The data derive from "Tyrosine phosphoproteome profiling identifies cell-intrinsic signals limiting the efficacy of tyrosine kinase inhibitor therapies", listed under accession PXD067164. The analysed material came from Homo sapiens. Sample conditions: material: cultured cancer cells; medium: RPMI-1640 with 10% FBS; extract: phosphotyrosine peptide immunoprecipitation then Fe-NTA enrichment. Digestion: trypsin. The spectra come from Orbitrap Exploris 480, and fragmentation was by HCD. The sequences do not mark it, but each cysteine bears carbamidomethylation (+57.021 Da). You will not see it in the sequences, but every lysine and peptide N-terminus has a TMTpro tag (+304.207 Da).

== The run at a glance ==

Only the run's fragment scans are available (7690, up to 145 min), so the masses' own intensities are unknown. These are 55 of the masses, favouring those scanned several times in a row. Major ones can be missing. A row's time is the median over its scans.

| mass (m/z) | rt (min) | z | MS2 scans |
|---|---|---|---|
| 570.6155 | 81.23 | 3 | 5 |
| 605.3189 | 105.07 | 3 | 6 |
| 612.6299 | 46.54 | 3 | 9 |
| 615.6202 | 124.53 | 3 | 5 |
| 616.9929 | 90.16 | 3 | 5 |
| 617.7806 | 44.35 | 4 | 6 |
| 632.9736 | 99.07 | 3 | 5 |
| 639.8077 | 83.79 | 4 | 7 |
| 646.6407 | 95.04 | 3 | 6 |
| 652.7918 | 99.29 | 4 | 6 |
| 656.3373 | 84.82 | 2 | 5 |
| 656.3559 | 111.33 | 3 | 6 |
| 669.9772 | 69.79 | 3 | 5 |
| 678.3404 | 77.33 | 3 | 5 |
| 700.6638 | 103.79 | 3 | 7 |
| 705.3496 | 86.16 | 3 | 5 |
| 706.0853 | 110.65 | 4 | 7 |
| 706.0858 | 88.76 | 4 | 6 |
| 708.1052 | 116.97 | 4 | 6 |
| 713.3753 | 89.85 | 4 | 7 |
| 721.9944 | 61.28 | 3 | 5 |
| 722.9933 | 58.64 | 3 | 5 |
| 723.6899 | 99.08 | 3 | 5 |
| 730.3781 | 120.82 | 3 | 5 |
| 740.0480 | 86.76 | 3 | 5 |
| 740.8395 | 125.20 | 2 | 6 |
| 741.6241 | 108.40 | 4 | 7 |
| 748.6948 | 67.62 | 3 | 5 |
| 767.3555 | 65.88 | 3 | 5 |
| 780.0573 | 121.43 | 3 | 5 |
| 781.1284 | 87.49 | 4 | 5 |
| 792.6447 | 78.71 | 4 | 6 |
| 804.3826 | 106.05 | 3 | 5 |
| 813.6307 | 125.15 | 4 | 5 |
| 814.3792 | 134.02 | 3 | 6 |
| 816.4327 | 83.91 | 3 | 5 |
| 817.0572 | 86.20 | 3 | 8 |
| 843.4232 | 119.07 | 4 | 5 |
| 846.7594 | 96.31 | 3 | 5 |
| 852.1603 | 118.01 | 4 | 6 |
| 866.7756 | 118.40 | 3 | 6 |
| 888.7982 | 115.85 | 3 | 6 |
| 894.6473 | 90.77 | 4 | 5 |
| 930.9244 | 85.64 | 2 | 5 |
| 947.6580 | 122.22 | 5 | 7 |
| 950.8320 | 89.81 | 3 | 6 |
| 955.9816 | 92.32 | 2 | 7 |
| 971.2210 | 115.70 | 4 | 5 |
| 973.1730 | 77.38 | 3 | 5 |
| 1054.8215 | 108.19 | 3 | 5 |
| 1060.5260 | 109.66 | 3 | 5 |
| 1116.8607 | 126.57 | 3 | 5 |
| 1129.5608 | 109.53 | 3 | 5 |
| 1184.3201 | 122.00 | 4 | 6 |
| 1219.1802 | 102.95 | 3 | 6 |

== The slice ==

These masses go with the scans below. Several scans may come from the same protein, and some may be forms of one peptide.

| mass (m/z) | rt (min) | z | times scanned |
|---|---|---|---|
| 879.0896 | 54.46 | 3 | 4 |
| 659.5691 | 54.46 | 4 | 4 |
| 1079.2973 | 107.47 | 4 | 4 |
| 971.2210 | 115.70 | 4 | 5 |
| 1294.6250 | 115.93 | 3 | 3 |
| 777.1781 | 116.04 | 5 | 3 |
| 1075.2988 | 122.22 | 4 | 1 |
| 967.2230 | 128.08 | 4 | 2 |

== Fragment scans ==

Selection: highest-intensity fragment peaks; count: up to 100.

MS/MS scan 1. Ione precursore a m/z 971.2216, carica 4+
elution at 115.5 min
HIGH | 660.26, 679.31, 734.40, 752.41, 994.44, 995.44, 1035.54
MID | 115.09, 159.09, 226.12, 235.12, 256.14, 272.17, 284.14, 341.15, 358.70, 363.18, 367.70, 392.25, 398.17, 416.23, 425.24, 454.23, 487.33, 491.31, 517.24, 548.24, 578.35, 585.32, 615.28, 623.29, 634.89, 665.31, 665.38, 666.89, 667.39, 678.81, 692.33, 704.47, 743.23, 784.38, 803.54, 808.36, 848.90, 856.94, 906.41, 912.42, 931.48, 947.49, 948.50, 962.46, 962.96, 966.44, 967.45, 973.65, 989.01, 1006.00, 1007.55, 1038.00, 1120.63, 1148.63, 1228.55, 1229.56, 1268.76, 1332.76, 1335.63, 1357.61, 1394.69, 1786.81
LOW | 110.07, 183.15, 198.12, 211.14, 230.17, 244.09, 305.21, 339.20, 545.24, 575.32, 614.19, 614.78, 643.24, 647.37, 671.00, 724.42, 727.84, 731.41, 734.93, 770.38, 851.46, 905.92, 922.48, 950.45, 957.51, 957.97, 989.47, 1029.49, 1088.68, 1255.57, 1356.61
Interpretation: SVSSSPWLPQDGFDPSDY(ph)AEPM(ox)DAVVKPR, high, 90%; SVSSSPWLPQDGFDPS(ph)DYAEPM(ox)DAVVKPR, very low, 5%
Localization is not certain.
Protein: Rho GTPase-activating protein 35 (ARHGAP35, Q9NRY4)
Peak annotations (top candidate):
* 159.09 = Imm-W
* 272.17 = y2
* 305.21 = whole tag
* 339.20 = internal-LPQ
* 341.15 = internal-PQD
* 392.25 = b1
* 398.17 = internal-PQDG
* 454.23 = internal-LPQD
* 487.33 = y6^2
* 491.31 = b2
* 545.24 = internal-PQDGF
* 578.35 = b3
* 614.19 = internal-PSDY(ph)A
* 634.89 = y9-CH4SO^2
* 647.37 = b4-H2O
* 660.26 = internal-PQDGFD
* 665.38 = b4
* 666.89 = y9^2
* 667.39 = y9^2+i
* 692.33 = y15^3
* 704.47 = y3
* 724.42 = a5
* 731.41 = y10^2
* 734.40 = b5-H2O
* 743.23 = internal-PSDY(ph)AE
* 752.41 = b5
* 803.54 = y4
* 973.65 = y6
* 989.47 = y14^2
* 1006.00 = y15-CH4SO^2
* 1007.55 = a7
* 1029.49 = y15-NH3^2
* 1035.54 = b7
* 1038.00 = y15^2
* 1088.68 = y7
* 1120.63 = a8
* 1148.63 = b8
* 1268.76 = y9-CH4SO
* 1332.76 = y9

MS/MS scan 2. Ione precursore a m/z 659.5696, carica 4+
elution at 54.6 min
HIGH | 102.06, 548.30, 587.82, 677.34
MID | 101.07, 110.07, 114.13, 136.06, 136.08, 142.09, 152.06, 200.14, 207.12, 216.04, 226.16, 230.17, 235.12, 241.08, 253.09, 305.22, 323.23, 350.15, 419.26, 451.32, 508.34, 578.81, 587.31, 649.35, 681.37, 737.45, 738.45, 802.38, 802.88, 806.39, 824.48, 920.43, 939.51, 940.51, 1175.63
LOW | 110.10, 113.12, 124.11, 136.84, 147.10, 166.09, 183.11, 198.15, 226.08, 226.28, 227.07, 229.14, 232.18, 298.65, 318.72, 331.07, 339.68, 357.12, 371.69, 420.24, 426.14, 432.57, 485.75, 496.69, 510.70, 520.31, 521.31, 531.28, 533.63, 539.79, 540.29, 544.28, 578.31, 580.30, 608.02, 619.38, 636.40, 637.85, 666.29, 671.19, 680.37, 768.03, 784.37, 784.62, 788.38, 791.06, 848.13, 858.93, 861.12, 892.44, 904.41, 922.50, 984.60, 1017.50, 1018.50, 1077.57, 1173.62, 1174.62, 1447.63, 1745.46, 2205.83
Interpretation: NEEENIY(ph)SVPHDSTQGK, very high, 98%
Protein: Rho GTPase-activating protein 35 (ARHGAP35, Q9NRY4)
Peak annotations:
* 101.07 = Imm-Q
* 102.06 = Imm-E
* 110.07 = Imm-H
* 136.08 = Imm-Y
* 216.04 = Imm-Y(ph)
* 226.16 = y1^2
* 305.22 = whole tag
* 350.15 = internal-PHD
* 419.26 = b1
* 451.32 = y1
* 508.34 = y2
* 520.31 = a2
* 531.28 = b2-NH3
* 548.30 = b2
* 578.31 = y8-H2O^2
* 578.81 = y8-H2O^2+i
* 587.31 = y8^2
* 619.38 = y3-NH3
* 636.40 = y3
* 649.35 = a3
* 666.29 = internal-PHDSTQ
* 677.34 = b3
* 680.37 = y10^2
* 737.45 = y4
* 788.38 = b4-H2O
* 806.39 = b4
* 824.48 = y5
* 892.44 = a5
* 920.43 = b5
* 939.51 = y6
* 1173.62 = y8
* 1174.62 = y8+i

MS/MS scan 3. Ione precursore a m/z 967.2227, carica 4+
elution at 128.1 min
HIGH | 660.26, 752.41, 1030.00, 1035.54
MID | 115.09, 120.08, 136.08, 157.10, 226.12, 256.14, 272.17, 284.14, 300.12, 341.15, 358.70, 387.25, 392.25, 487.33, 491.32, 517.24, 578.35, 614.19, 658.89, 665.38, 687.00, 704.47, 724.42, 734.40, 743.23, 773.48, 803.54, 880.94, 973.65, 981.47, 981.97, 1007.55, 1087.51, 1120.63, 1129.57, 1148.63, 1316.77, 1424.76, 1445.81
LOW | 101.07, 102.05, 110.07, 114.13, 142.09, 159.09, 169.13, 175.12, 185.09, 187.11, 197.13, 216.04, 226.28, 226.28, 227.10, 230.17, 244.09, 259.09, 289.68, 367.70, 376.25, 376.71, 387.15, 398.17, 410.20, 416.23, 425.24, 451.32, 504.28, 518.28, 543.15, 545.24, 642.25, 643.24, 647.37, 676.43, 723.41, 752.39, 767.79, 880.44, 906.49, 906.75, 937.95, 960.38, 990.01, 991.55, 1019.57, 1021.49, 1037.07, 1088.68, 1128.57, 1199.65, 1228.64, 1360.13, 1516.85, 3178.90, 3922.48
Against scan 1, this peptide measures about 16.00 Da lighter. Shared peaks include that scan's b7, b8, y2, y3, y4, y6, y6^2 and y7. Moved by the same mass, divided by the ion's charge: that scan's y9 to 1316.77, y9^2 to 658.89, y10^2 to 723.41, y14^2 to 981.47, y15^2 to 1030.00.
Interpretation: SVSSSPWLPQDGFDPSDY(ph)AEPMDAVVKPR, very high, 99%
Protein: Rho GTPase-activating protein 35 (ARHGAP35, Q9NRY4)
Peak annotations:
* 101.07 = Imm-Q
* 102.05 = Imm-E
* 120.08 = Imm-F
* 136.08 = Imm-Y
* 157.10 = internal-SP-CO
* 159.09 = Imm-W
* 175.12 = y1
* 185.09 = internal-SP
* 187.11 = internal-VS
* 216.04 = Imm-Y(ph)
* 226.12 = internal-PQ
* 227.10 = internal-EP
* 244.09 = internal-QD
* 256.14 = internal-PW-CO
* 272.17 = y2
* 284.14 = internal-PW
* 300.12 = internal-DPS
* 341.15 = internal-PQD
* 392.25 = b1
* 398.17 = internal-PQDG
* 487.33 = y6^2
* 491.32 = b2
* 543.15 = internal-PSDY(ph)
* 545.24 = internal-PQDGF
* 578.35 = b3
* 614.19 = internal-PSDY(ph)A
* 647.37 = b4-H2O
* 658.89 = y9^2
* 660.26 = internal-PQDGFD
* 665.38 = b4
* 687.00 = y15^3
* 704.47 = y3
* 723.41 = y10^2
* 724.42 = a5
* 734.40 = b5-H2O
* 743.23 = internal-PSDY(ph)AE
* 752.41 = b5
* 803.54 = y4
* 880.44 = y12^2
* 880.94 = y12^2+i
* 906.75 = y21^3
* 937.95 = y13^2
* 973.65 = y6
* 981.47 = y14^2
* 981.97 = y14^2+i
* 1007.55 = a7
* 1021.49 = y15-NH3^2
* 1030.00 = y15^2
* 1035.54 = b7
* 1087.51 = y16^2
* 1088.68 = y7
* 1120.63 = a8
* 1148.63 = b8
* 1316.77 = y9
* 1445.81 = y10
* 1516.85 = y11

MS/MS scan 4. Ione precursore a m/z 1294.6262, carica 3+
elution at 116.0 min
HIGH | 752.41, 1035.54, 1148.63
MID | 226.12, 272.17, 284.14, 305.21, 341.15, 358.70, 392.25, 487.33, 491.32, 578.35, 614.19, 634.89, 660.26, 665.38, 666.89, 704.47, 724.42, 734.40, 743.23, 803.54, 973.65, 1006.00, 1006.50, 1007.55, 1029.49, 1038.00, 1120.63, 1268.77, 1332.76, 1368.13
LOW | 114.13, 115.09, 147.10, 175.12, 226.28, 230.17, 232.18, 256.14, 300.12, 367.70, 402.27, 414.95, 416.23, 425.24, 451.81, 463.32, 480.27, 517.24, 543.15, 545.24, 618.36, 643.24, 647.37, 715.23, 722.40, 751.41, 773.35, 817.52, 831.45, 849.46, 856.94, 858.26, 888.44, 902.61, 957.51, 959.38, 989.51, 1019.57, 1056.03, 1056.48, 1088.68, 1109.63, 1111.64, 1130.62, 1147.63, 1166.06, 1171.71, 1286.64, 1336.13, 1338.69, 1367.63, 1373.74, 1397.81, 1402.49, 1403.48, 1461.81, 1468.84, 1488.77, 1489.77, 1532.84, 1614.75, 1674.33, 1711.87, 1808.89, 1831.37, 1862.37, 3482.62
Same neutral mass as scan 1, in a different charge state and at about the same time. The peaks in common include that scan's y3, y4, y6, y6^2, y7, y9, y9^2 and y15^2.
Interpretation: SVSSSPWLPQDGFDPSDY(ph)AEPM(ox)DAVVKPR, very high, 98%
Protein: Rho GTPase-activating protein 35 (ARHGAP35, Q9NRY4)
Peak annotations:
* 175.12 = y1
* 226.12 = internal-PQ
* 256.14 = internal-PW-CO
* 272.17 = y2
* 284.14 = internal-PW
* 300.12 = internal-DPS
* 305.21 = whole tag
* 341.15 = internal-PQD
* 392.25 = b1
* 402.27 = y4^2
* 451.81 = y5^2
* 463.32 = a2
* 487.33 = y6^2
* 491.32 = b2
* 543.15 = internal-PSDY(ph)
* 545.24 = internal-PQDGF
* 578.35 = b3
* 614.19 = internal-PSDY(ph)A
* 618.36 = y8^2
* 634.89 = y9-CH4SO^2
* 647.37 = b4-H2O
* 660.26 = internal-PQDGFD
* 665.38 = b4
* 666.89 = y9^2
* 704.47 = y3
* 722.40 = y10-H2O^2
* 724.42 = a5
* 734.40 = b5-H2O
* 743.23 = internal-PSDY(ph)AE
* 752.41 = b5
* 803.54 = y4
* 831.45 = b6-H2O
* 849.46 = b6
* 888.44 = y12^2
* 902.61 = y5
* 973.65 = y6
* 1006.00 = y15-CH4SO^2
* 1006.50 = y15-CH4SO^2+i
* 1007.55 = a7
* 1035.54 = b7
* 1038.00 = y15^2
* 1088.68 = y7
* 1120.63 = a8
* 1130.62 = b8-H2O
* 1148.63 = b8
* 1171.71 = y8-CH4SO
* 1268.77 = y9-CH4SO
* 1332.76 = y9
* 1367.63 = y21^2
* 1368.13 = y21^2+i
* 1373.74 = b10
* 1397.81 = y10-CH4SO
* 1461.81 = y10
* 1468.84 = y11-CH4SO
* 1488.77 = b11
* 1489.77 = b11+i
* 1532.84 = y11
* 1711.87 = y12-CH4SO

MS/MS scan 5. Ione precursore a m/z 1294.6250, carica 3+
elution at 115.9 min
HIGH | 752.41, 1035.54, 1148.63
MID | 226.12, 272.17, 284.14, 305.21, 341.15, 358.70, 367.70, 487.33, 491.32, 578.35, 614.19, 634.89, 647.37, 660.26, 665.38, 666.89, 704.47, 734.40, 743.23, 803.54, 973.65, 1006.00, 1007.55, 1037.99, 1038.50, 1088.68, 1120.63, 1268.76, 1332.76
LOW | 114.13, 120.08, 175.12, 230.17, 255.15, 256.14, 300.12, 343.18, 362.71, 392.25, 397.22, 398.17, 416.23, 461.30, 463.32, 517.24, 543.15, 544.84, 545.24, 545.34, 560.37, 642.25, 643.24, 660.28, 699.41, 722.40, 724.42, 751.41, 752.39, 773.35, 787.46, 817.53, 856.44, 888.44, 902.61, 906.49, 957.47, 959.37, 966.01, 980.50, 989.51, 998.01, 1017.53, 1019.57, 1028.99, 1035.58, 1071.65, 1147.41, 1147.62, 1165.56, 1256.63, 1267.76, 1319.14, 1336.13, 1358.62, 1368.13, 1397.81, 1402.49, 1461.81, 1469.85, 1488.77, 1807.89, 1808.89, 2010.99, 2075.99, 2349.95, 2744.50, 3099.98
The same precursor as scan 4 and at about the same time. Shared peaks include scan 4's y6, y6^2, y7, y9, y9^2, y10, y12^2 and y15^2.
Interpretation: SVSSSPWLPQDGFDPSDY(ph)AEPM(ox)DAVVKPR, high, 95%
Protein: Rho GTPase-activating protein 35 (ARHGAP35, Q9NRY4)
Peak annotations:
* 120.08 = Imm-F
* 175.12 = y1
* 226.12 = internal-PQ
* 255.15 = y2-NH3
* 256.14 = internal-PW-CO
* 272.17 = y2
* 284.14 = internal-PW
* 300.12 = internal-DPS
* 305.21 = whole tag
* 341.15 = internal-PQD
* 392.25 = b1
* 397.22 = internal-PWL
* 398.17 = internal-PQDG
* 463.32 = a2
* 487.33 = y6^2
* 491.32 = b2
* 543.15 = internal-PSDY(ph)
* 544.84 = y7^2
* 545.24 = internal-PQDGF
* 545.34 = y7^2+i
* 578.35 = b3
* 614.19 = internal-PSDY(ph)A
* 634.89 = y9-CH4SO^2
* 647.37 = b4-H2O
* 660.26 = internal-PQDGFD
* 665.38 = b4
* 666.89 = y9^2
* 704.47 = y3
* 722.40 = y10-H2O^2
* 724.42 = a5
* 734.40 = b5-H2O
* 743.23 = internal-PSDY(ph)AE
* 752.41 = b5
* 803.54 = y4
* 856.44 = y12-CH4SO^2
* 888.44 = y12^2
* 902.61 = y5
* 973.65 = y6
* 1006.00 = y15-CH4SO^2
* 1007.55 = a7
* 1017.53 = b7-H2O
* 1028.99 = y15-H2O^2
* 1035.54 = b7
* 1037.99 = y15^2
* 1038.50 = y15^2+i
* 1071.65 = y7-NH3
* 1088.68 = y7
* 1120.63 = a8
* 1148.63 = b8
* 1268.76 = y9-CH4SO
* 1332.76 = y9
* 1358.62 = y21-H2O^2
* 1397.81 = y10-CH4SO
* 1461.81 = y10
* 1488.77 = b11
* 1807.89 = b14
* 1808.89 = b14+i
* 2010.99 = y15-CH4SO

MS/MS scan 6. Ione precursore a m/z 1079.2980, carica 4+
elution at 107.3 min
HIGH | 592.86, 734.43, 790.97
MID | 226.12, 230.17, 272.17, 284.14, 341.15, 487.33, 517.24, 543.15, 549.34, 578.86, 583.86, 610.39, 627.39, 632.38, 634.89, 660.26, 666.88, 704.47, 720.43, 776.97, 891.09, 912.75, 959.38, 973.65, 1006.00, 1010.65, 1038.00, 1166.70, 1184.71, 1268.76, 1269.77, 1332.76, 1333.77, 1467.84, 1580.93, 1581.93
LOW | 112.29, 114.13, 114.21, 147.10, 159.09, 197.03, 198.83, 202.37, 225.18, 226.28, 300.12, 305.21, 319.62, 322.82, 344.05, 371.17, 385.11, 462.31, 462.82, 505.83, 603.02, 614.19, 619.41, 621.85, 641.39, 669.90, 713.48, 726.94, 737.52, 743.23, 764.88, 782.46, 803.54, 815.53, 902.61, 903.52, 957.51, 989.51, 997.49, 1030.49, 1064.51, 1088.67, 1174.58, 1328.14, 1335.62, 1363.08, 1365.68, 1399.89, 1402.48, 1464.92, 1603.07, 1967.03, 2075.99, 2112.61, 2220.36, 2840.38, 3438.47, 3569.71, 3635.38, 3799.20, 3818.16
Against scan 1, this peptide measures about 432.31 Da heavier. Shared peaks include scan 1's y3, y4, y6, y6^2, y7, y9, y9^2 and y15^2. Shifted by that mass: scan 1's b3 to 1010.65 (b4 here), b5 to 1184.71 (b6 here), b7 to 1467.84 (b8 here), b8 to 1580.93 (b9 here).
Interpretation: KSVSSSPWLPQDGFDPSDY(ph)AEPM(ox)DAVVKPR, very high, 98%
Protein: Rho GTPase-activating protein 35 (ARHGAP35, Q9NRY4)
Peak annotations:
* 159.09 = Imm-W
* 226.12 = internal-PQ
* 272.17 = y2
* 284.14 = internal-PW
* 300.12 = internal-DPS
* 305.21 = whole tag
* 341.15 = internal-PQD
* 371.17 = internal-SPW
* 462.31 = b3^2
* 462.82 = b3^2+i
* 487.33 = y6^2
* 505.83 = b4^2
* 543.15 = internal-PSDY(ph)
* 549.34 = b5^2
* 583.86 = b6-H2O^2
* 592.86 = b6^2
* 614.19 = internal-PSDY(ph)A
* 632.38 = b7-H2O^2
* 634.89 = y9-CH4SO^2
* 641.39 = b7^2
* 660.26 = internal-PQDGFD
* 666.88 = y9^2
* 704.47 = y3
* 734.43 = b8^2
* 737.52 = b1
* 743.23 = internal-PSDY(ph)AE
* 782.46 = b9-NH3^2
* 790.97 = b9^2
* 803.54 = y4
* 902.61 = y5
* 903.52 = b11^2
* 973.65 = y6
* 1006.00 = y15-CH4SO^2
* 1010.65 = b4
* 1038.00 = y15^2
* 1088.67 = y7
* 1166.70 = b6-H2O
* 1184.71 = b6
* 1268.76 = y9-CH4SO
* 1269.77 = y9-CH4SO+i
* 1332.76 = y9
* 1333.77 = y9+i
* 1467.84 = b8
* 1580.93 = b9
* 1581.93 = b9+i

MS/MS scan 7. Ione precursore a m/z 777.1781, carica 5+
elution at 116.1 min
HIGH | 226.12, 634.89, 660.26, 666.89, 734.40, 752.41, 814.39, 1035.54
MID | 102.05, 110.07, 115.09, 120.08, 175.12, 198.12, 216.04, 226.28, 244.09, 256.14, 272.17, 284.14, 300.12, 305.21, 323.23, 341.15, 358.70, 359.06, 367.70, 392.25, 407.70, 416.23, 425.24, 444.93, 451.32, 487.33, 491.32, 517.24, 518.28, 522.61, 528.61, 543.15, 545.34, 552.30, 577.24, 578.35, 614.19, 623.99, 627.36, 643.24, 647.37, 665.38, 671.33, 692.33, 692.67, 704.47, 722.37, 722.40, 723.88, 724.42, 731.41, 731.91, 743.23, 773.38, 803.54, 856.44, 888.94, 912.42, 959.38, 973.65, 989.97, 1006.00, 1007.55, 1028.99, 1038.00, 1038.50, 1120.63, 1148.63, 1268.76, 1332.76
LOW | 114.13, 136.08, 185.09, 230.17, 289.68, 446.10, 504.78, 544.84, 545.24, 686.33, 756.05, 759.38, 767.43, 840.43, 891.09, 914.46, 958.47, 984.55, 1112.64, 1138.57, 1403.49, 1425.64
The same neutral mass as scan 5, at another charge and at about the same time. The peaks in common include that scan's y3, y4, y6, y6^2, y7^2, y9, y9^2 and y15^2.
Interpretation: SVSSSPWLPQDGFDPSDY(ph)AEPM(ox)DAVVKPR, high, 95%
Protein: Rho GTPase-activating protein 35 (ARHGAP35, Q9NRY4)
Peak annotations:
* 102.05 = Imm-E
* 120.08 = Imm-F
* 136.08 = Imm-Y
* 175.12 = y1
* 216.04 = Imm-Y(ph)
* 272.17 = y2
* 300.12 = internal-DPS
* 305.21 = whole tag
* 341.15 = internal-PQD
* 392.25 = b1
* 444.93 = y9^3
* 446.10 = internal-SDY(ph)
* 487.33 = y6^2
* 491.32 = b2
* 543.15 = internal-PSDY(ph)
* 544.84 = y7^2
* 545.24 = internal-PQDGF
* 578.35 = b3
* 614.19 = internal-PSDY(ph)A
* 634.89 = y9-CH4SO^2
* 647.37 = b4-H2O
* 660.26 = internal-PQDGFD
* 665.38 = b4
* 666.89 = y9^2
* 692.33 = y15^3
* 692.67 = y15^3+i
* 704.47 = y3
* 722.40 = y10-H2O^2
* 724.42 = a5
* 731.41 = y10^2
* 731.91 = y10^2+i
* 734.40 = b5-H2O
* 743.23 = internal-PSDY(ph)AE
* 752.41 = b5
* 803.54 = y4
* 973.65 = y6
* 1006.00 = y15-CH4SO^2
* 1007.55 = a7
* 1028.99 = y15-H2O^2
* 1035.54 = b7
* 1038.00 = y15^2
* 1038.50 = y15^2+i
* 1120.63 = a8
* 1148.63 = b8
* 1268.76 = y9-CH4SO
* 1332.76 = y9

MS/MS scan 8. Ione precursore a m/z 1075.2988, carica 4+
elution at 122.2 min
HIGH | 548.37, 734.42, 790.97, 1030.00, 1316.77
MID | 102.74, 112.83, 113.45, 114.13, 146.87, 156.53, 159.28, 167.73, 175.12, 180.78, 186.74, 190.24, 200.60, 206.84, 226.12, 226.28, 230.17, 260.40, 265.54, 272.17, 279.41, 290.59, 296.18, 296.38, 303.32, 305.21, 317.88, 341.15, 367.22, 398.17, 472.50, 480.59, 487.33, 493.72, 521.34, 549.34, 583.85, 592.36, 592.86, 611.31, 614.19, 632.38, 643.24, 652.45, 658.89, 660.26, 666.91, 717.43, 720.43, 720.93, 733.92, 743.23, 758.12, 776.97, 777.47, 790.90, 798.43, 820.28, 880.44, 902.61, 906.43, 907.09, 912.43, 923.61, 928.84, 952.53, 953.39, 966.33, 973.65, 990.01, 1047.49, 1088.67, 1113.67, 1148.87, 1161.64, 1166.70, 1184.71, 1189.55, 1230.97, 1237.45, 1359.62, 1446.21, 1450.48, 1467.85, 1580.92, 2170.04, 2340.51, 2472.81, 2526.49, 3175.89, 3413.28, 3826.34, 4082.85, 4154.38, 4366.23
Against scan 6, the neutral mass is about 16.00 Da lighter. The peaks in common include scan 6's b8^2, b9, b9^2, y2, y5, y6, y6^2 and y7. Shifted by that mass, divided by the ion's charge: that scan's y9 to 1316.77, y9^2 to 658.89, y15^2 to 1030.00.
Interpretation: KSVSSSPWLPQDGFDPSDY(ph)AEPMDAVVKPR, high, 90%
Protein: Rho GTPase-activating protein 35 (ARHGAP35, Q9NRY4)
Peak annotations:
* 175.12 = y1
* 272.17 = y2
* 305.21 = whole tag
* 341.15 = internal-PQD
* 398.17 = internal-PQDG
* 487.33 = y6^2
* 549.34 = b5^2
* 583.85 = b6-H2O^2
* 592.86 = b6^2
* 614.19 = internal-PSDY(ph)A
* 632.38 = b7-H2O^2
* 658.89 = y9^2
* 660.26 = internal-PQDGFD
* 734.42 = b8^2
* 743.23 = internal-PSDY(ph)AE
* 790.97 = b9^2
* 880.44 = y12^2
* 902.61 = y5
* 923.61 = b3
* 952.53 = b12-NH3^2
* 973.65 = y6
* 1030.00 = y15^2
* 1088.67 = y7
* 1166.70 = b6-H2O
* 1184.71 = b6
* 1189.55 = y18^2
* 1316.77 = y9
* 1359.62 = y21^2
* 1467.85 = b8
* 1580.92 = b9

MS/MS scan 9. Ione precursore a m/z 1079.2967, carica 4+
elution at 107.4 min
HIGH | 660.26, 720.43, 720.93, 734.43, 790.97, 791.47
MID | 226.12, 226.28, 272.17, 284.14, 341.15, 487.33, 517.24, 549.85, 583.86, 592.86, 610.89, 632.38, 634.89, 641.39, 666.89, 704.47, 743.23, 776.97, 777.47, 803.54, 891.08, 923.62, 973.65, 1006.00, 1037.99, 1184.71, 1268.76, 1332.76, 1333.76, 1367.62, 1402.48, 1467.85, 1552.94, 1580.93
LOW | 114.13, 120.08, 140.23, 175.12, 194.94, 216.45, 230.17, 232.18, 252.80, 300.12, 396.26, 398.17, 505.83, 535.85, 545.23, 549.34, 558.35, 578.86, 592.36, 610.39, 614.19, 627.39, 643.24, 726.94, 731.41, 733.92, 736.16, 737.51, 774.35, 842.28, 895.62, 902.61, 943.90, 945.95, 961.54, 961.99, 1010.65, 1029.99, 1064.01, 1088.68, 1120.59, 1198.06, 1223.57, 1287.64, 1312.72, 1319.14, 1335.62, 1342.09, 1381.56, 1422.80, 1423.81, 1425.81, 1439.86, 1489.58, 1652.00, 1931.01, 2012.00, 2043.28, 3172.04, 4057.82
The same precursor as scan 6 and at about the same time. Shared peaks include scan 6's y4, y5, y6, y6^2, y7, y9, y9^2 and y15^2.
Interpretation: KSVSSSPWLPQDGFDPSDY(ph)AEPM(ox)DAVVKPR, very high, 99%
Protein: Rho GTPase-activating protein 35 (ARHGAP35, Q9NRY4)
Peak annotations:
* 120.08 = Imm-F
* 175.12 = y1
* 226.12 = internal-PQ
* 272.17 = y2
* 284.14 = internal-PW
* 300.12 = internal-DPS
* 341.15 = internal-PQD
* 398.17 = internal-PQDG
* 487.33 = y6^2
* 505.83 = b4^2
* 545.23 = internal-PQDGF
* 549.34 = b5^2
* 583.86 = b6-H2O^2
* 592.86 = b6^2
* 614.19 = internal-PSDY(ph)A
* 632.38 = b7-H2O^2
* 634.89 = y9-CH4SO^2
* 641.39 = b7^2
* 660.26 = internal-PQDGFD
* 666.89 = y9^2
* 704.47 = y3
* 731.41 = y10^2
* 734.43 = b8^2
* 737.51 = b1
* 743.23 = internal-PSDY(ph)AE
* 790.97 = b9^2
* 791.47 = b9^2+i
* 803.54 = y4
* 895.62 = a3
* 902.61 = y5
* 923.62 = b3
* 945.95 = y13^2
* 973.65 = y6
* 1006.00 = y15-CH4SO^2
* 1010.65 = b4
* 1037.99 = y15^2
* 1088.68 = y7
* 1120.59 = b15^2
* 1184.71 = b6
* 1268.76 = y9-CH4SO
* 1332.76 = y9
* 1333.76 = y9+i
* 1335.62 = y21-CH4SO^2
* 1367.62 = y21^2
* 1467.85 = b8
* 1552.94 = a9
* 1580.93 = b9

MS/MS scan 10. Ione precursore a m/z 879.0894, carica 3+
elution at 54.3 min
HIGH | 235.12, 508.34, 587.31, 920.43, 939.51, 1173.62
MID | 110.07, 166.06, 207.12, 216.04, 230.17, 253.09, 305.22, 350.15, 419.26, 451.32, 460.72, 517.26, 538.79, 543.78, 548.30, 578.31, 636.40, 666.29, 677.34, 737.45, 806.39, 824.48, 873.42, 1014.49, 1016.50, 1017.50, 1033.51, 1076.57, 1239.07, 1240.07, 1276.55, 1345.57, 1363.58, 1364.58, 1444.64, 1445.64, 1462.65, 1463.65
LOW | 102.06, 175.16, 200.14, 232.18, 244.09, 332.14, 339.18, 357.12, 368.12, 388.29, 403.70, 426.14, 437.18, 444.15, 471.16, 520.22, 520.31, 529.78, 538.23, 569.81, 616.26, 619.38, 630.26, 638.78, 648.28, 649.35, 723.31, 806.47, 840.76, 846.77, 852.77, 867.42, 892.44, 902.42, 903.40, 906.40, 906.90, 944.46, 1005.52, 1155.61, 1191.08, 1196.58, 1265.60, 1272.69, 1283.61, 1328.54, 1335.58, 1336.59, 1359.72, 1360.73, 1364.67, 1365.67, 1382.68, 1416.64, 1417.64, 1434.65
The same neutral mass as scan 2, in a different charge state and at about the same time. Recurring here: that scan's y1, y2, y3, y4, y5, y6, y8 and y8^2.
Interpretation: NEEENIY(ph)SVPHDSTQGK, very high, 99%
Protein: Rho GTPase-activating protein 35 (ARHGAP35, Q9NRY4)
Peak annotations:
* 102.06 = Imm-E
* 110.07 = Imm-H
* 207.12 = internal-PH-CO
* 216.04 = Imm-Y(ph)
* 235.12 = internal-PH
* 244.09 = internal-EN
* 253.09 = internal-HD
* 305.22 = whole tag
* 350.15 = internal-PHD
* 357.12 = internal-IY(ph)
* 419.26 = b1
* 426.14 = internal-IY(ph)S-H2O
* 437.18 = internal-PHDS
* 444.15 = internal-IY(ph)S
* 451.32 = y1
* 471.16 = internal-NIY(ph)
* 508.34 = y2
* 520.31 = a2
* 529.78 = y7-H2O^2
* 538.23 = internal-PHDST
* 538.79 = y7^2
* 548.30 = b2
* 578.31 = y8-H2O^2
* 587.31 = y8^2
* 619.38 = y3-NH3
* 636.40 = y3
* 649.35 = a3
* 666.29 = internal-PHDSTQ
* 677.34 = b3
* 737.45 = y4
* 806.39 = b4
* 806.47 = y5-H2O
* 824.48 = y5
* 873.42 = parent-NH3^3
* 892.44 = a5
* 902.42 = b5-H2O
* 903.40 = b5-NH3
* 906.40 = b12^2
* 906.90 = b12^2+i
* 920.43 = b5
* 939.51 = y6
* 1005.52 = a6
* 1016.50 = b6-NH3
* 1033.51 = b6
* 1076.57 = y7
* 1155.61 = y8-H2O
* 1173.62 = y8
* 1272.69 = y9
* 1276.55 = b7
* 1335.58 = a8
* 1336.59 = a8+i
* 1345.57 = b8-H2O
* 1359.72 = y10
* 1360.73 = y10+i
* 1363.58 = b8
* 1364.58 = b8+i
* 1434.65 = a9
* 1444.64 = b9-H2O
* 1445.64 = b9-H2O+i
* 1462.65 = b9
* 1463.65 = b9+i

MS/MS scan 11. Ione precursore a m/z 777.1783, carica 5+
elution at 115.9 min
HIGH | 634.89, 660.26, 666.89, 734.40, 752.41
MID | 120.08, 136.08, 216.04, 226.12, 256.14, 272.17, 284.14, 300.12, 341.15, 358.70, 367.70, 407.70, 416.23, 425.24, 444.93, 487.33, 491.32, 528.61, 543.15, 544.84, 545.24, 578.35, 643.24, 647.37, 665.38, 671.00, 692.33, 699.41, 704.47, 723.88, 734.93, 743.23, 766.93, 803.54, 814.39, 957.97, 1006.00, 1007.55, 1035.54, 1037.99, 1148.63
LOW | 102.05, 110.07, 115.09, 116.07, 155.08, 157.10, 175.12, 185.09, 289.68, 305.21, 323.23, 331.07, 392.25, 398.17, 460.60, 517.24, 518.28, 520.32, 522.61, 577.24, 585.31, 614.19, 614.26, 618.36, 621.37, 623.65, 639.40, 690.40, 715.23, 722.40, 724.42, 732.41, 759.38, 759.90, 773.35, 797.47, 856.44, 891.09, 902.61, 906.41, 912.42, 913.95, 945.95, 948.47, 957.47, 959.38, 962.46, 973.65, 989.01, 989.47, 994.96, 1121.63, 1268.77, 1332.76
Same precursor as scan 7 and at about the same time. Shared peaks include that scan's y6, y6^2, y7^2, y9, y9^2, y9^3, y15^2 and y15^3.
Interpretation: SVSSSPWLPQDGFDPSDY(ph)AEPM(ox)DAVVKPR, high, 95%
Protein: Rho GTPase-activating protein 35 (ARHGAP35, Q9NRY4)
Peak annotations:
* 102.05 = Imm-E
* 120.08 = Imm-F
* 136.08 = Imm-Y
* 157.10 = internal-SP-CO
* 175.12 = y1
* 185.09 = internal-SP
* 216.04 = Imm-Y(ph)
* 226.12 = internal-PQ
* 256.14 = internal-PW-CO
* 272.17 = y2
* 284.14 = internal-PW
* 300.12 = internal-DPS
* 305.21 = whole tag
* 341.15 = internal-PQD
* 392.25 = b1
* 398.17 = internal-PQDG
* 444.93 = y9^3
* 487.33 = y6^2
* 491.32 = b2
* 543.15 = internal-PSDY(ph)
* 544.84 = y7^2
* 545.24 = internal-PQDGF
* 578.35 = b3
* 614.19 = internal-PSDY(ph)A
* 618.36 = y8^2
* 634.89 = y9-CH4SO^2
* 647.37 = b4-H2O
* 660.26 = internal-PQDGFD
* 665.38 = b4
* 666.89 = y9^2
* 692.33 = y15^3
* 704.47 = y3
* 722.40 = y10-H2O^2
* 724.42 = a5
* 734.40 = b5-H2O
* 734.93 = y11-CH4SO^2
* 743.23 = internal-PSDY(ph)AE
* 752.41 = b5
* 766.93 = y11^2
* 803.54 = y4
* 902.61 = y5
* 913.95 = y13-CH4SO^2
* 945.95 = y13^2
* 957.47 = y14-CH4SO^2
* 957.97 = y14-CH4SO^2+i
* 973.65 = y6
* 989.47 = y14^2
* 1006.00 = y15-CH4SO^2
* 1007.55 = a7
* 1035.54 = b7
* 1037.99 = y15^2
* 1148.63 = b8
* 1268.77 = y9-CH4SO
* 1332.76 = y9

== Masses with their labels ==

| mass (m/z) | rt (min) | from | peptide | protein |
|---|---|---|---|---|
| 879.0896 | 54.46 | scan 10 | NEEENIY(ph)SVPHDSTQGK | ARHGAP35 |
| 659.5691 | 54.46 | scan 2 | NEEENIY(ph)SVPHDSTQGK | ARHGAP35 |
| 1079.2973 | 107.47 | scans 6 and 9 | KSVSSSPWLPQDGFDPSDY(ph)AEPM(ox)DAVVKPR | ARHGAP35 |
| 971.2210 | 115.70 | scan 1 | SVSSSPWLPQDGFDPSDY(ph)AEPM(ox)DAVVKPR (site uncertain) | ARHGAP35 |
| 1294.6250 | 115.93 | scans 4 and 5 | SVSSSPWLPQDGFDPSDY(ph)AEPM(ox)DAVVKPR | ARHGAP35 |
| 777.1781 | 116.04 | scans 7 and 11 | SVSSSPWLPQDGFDPSDY(ph)AEPM(ox)DAVVKPR | ARHGAP35 |
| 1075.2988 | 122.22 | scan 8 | KSVSSSPWLPQDGFDPSDY(ph)AEPMDAVVKPR | ARHGAP35 |
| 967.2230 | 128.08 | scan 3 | SVSSSPWLPQDGFDPSDY(ph)AEPMDAVVKPR | ARHGAP35 |

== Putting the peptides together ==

- Scans 1, 2, 3, 4, 5, 6, 7, 8, 9, 10 and 11: 3 peptides of Rho GTPase-activating protein 35 (ARHGAP35, Q9NRY4). These scans cover residues 1069-1115 of its 1499 residues.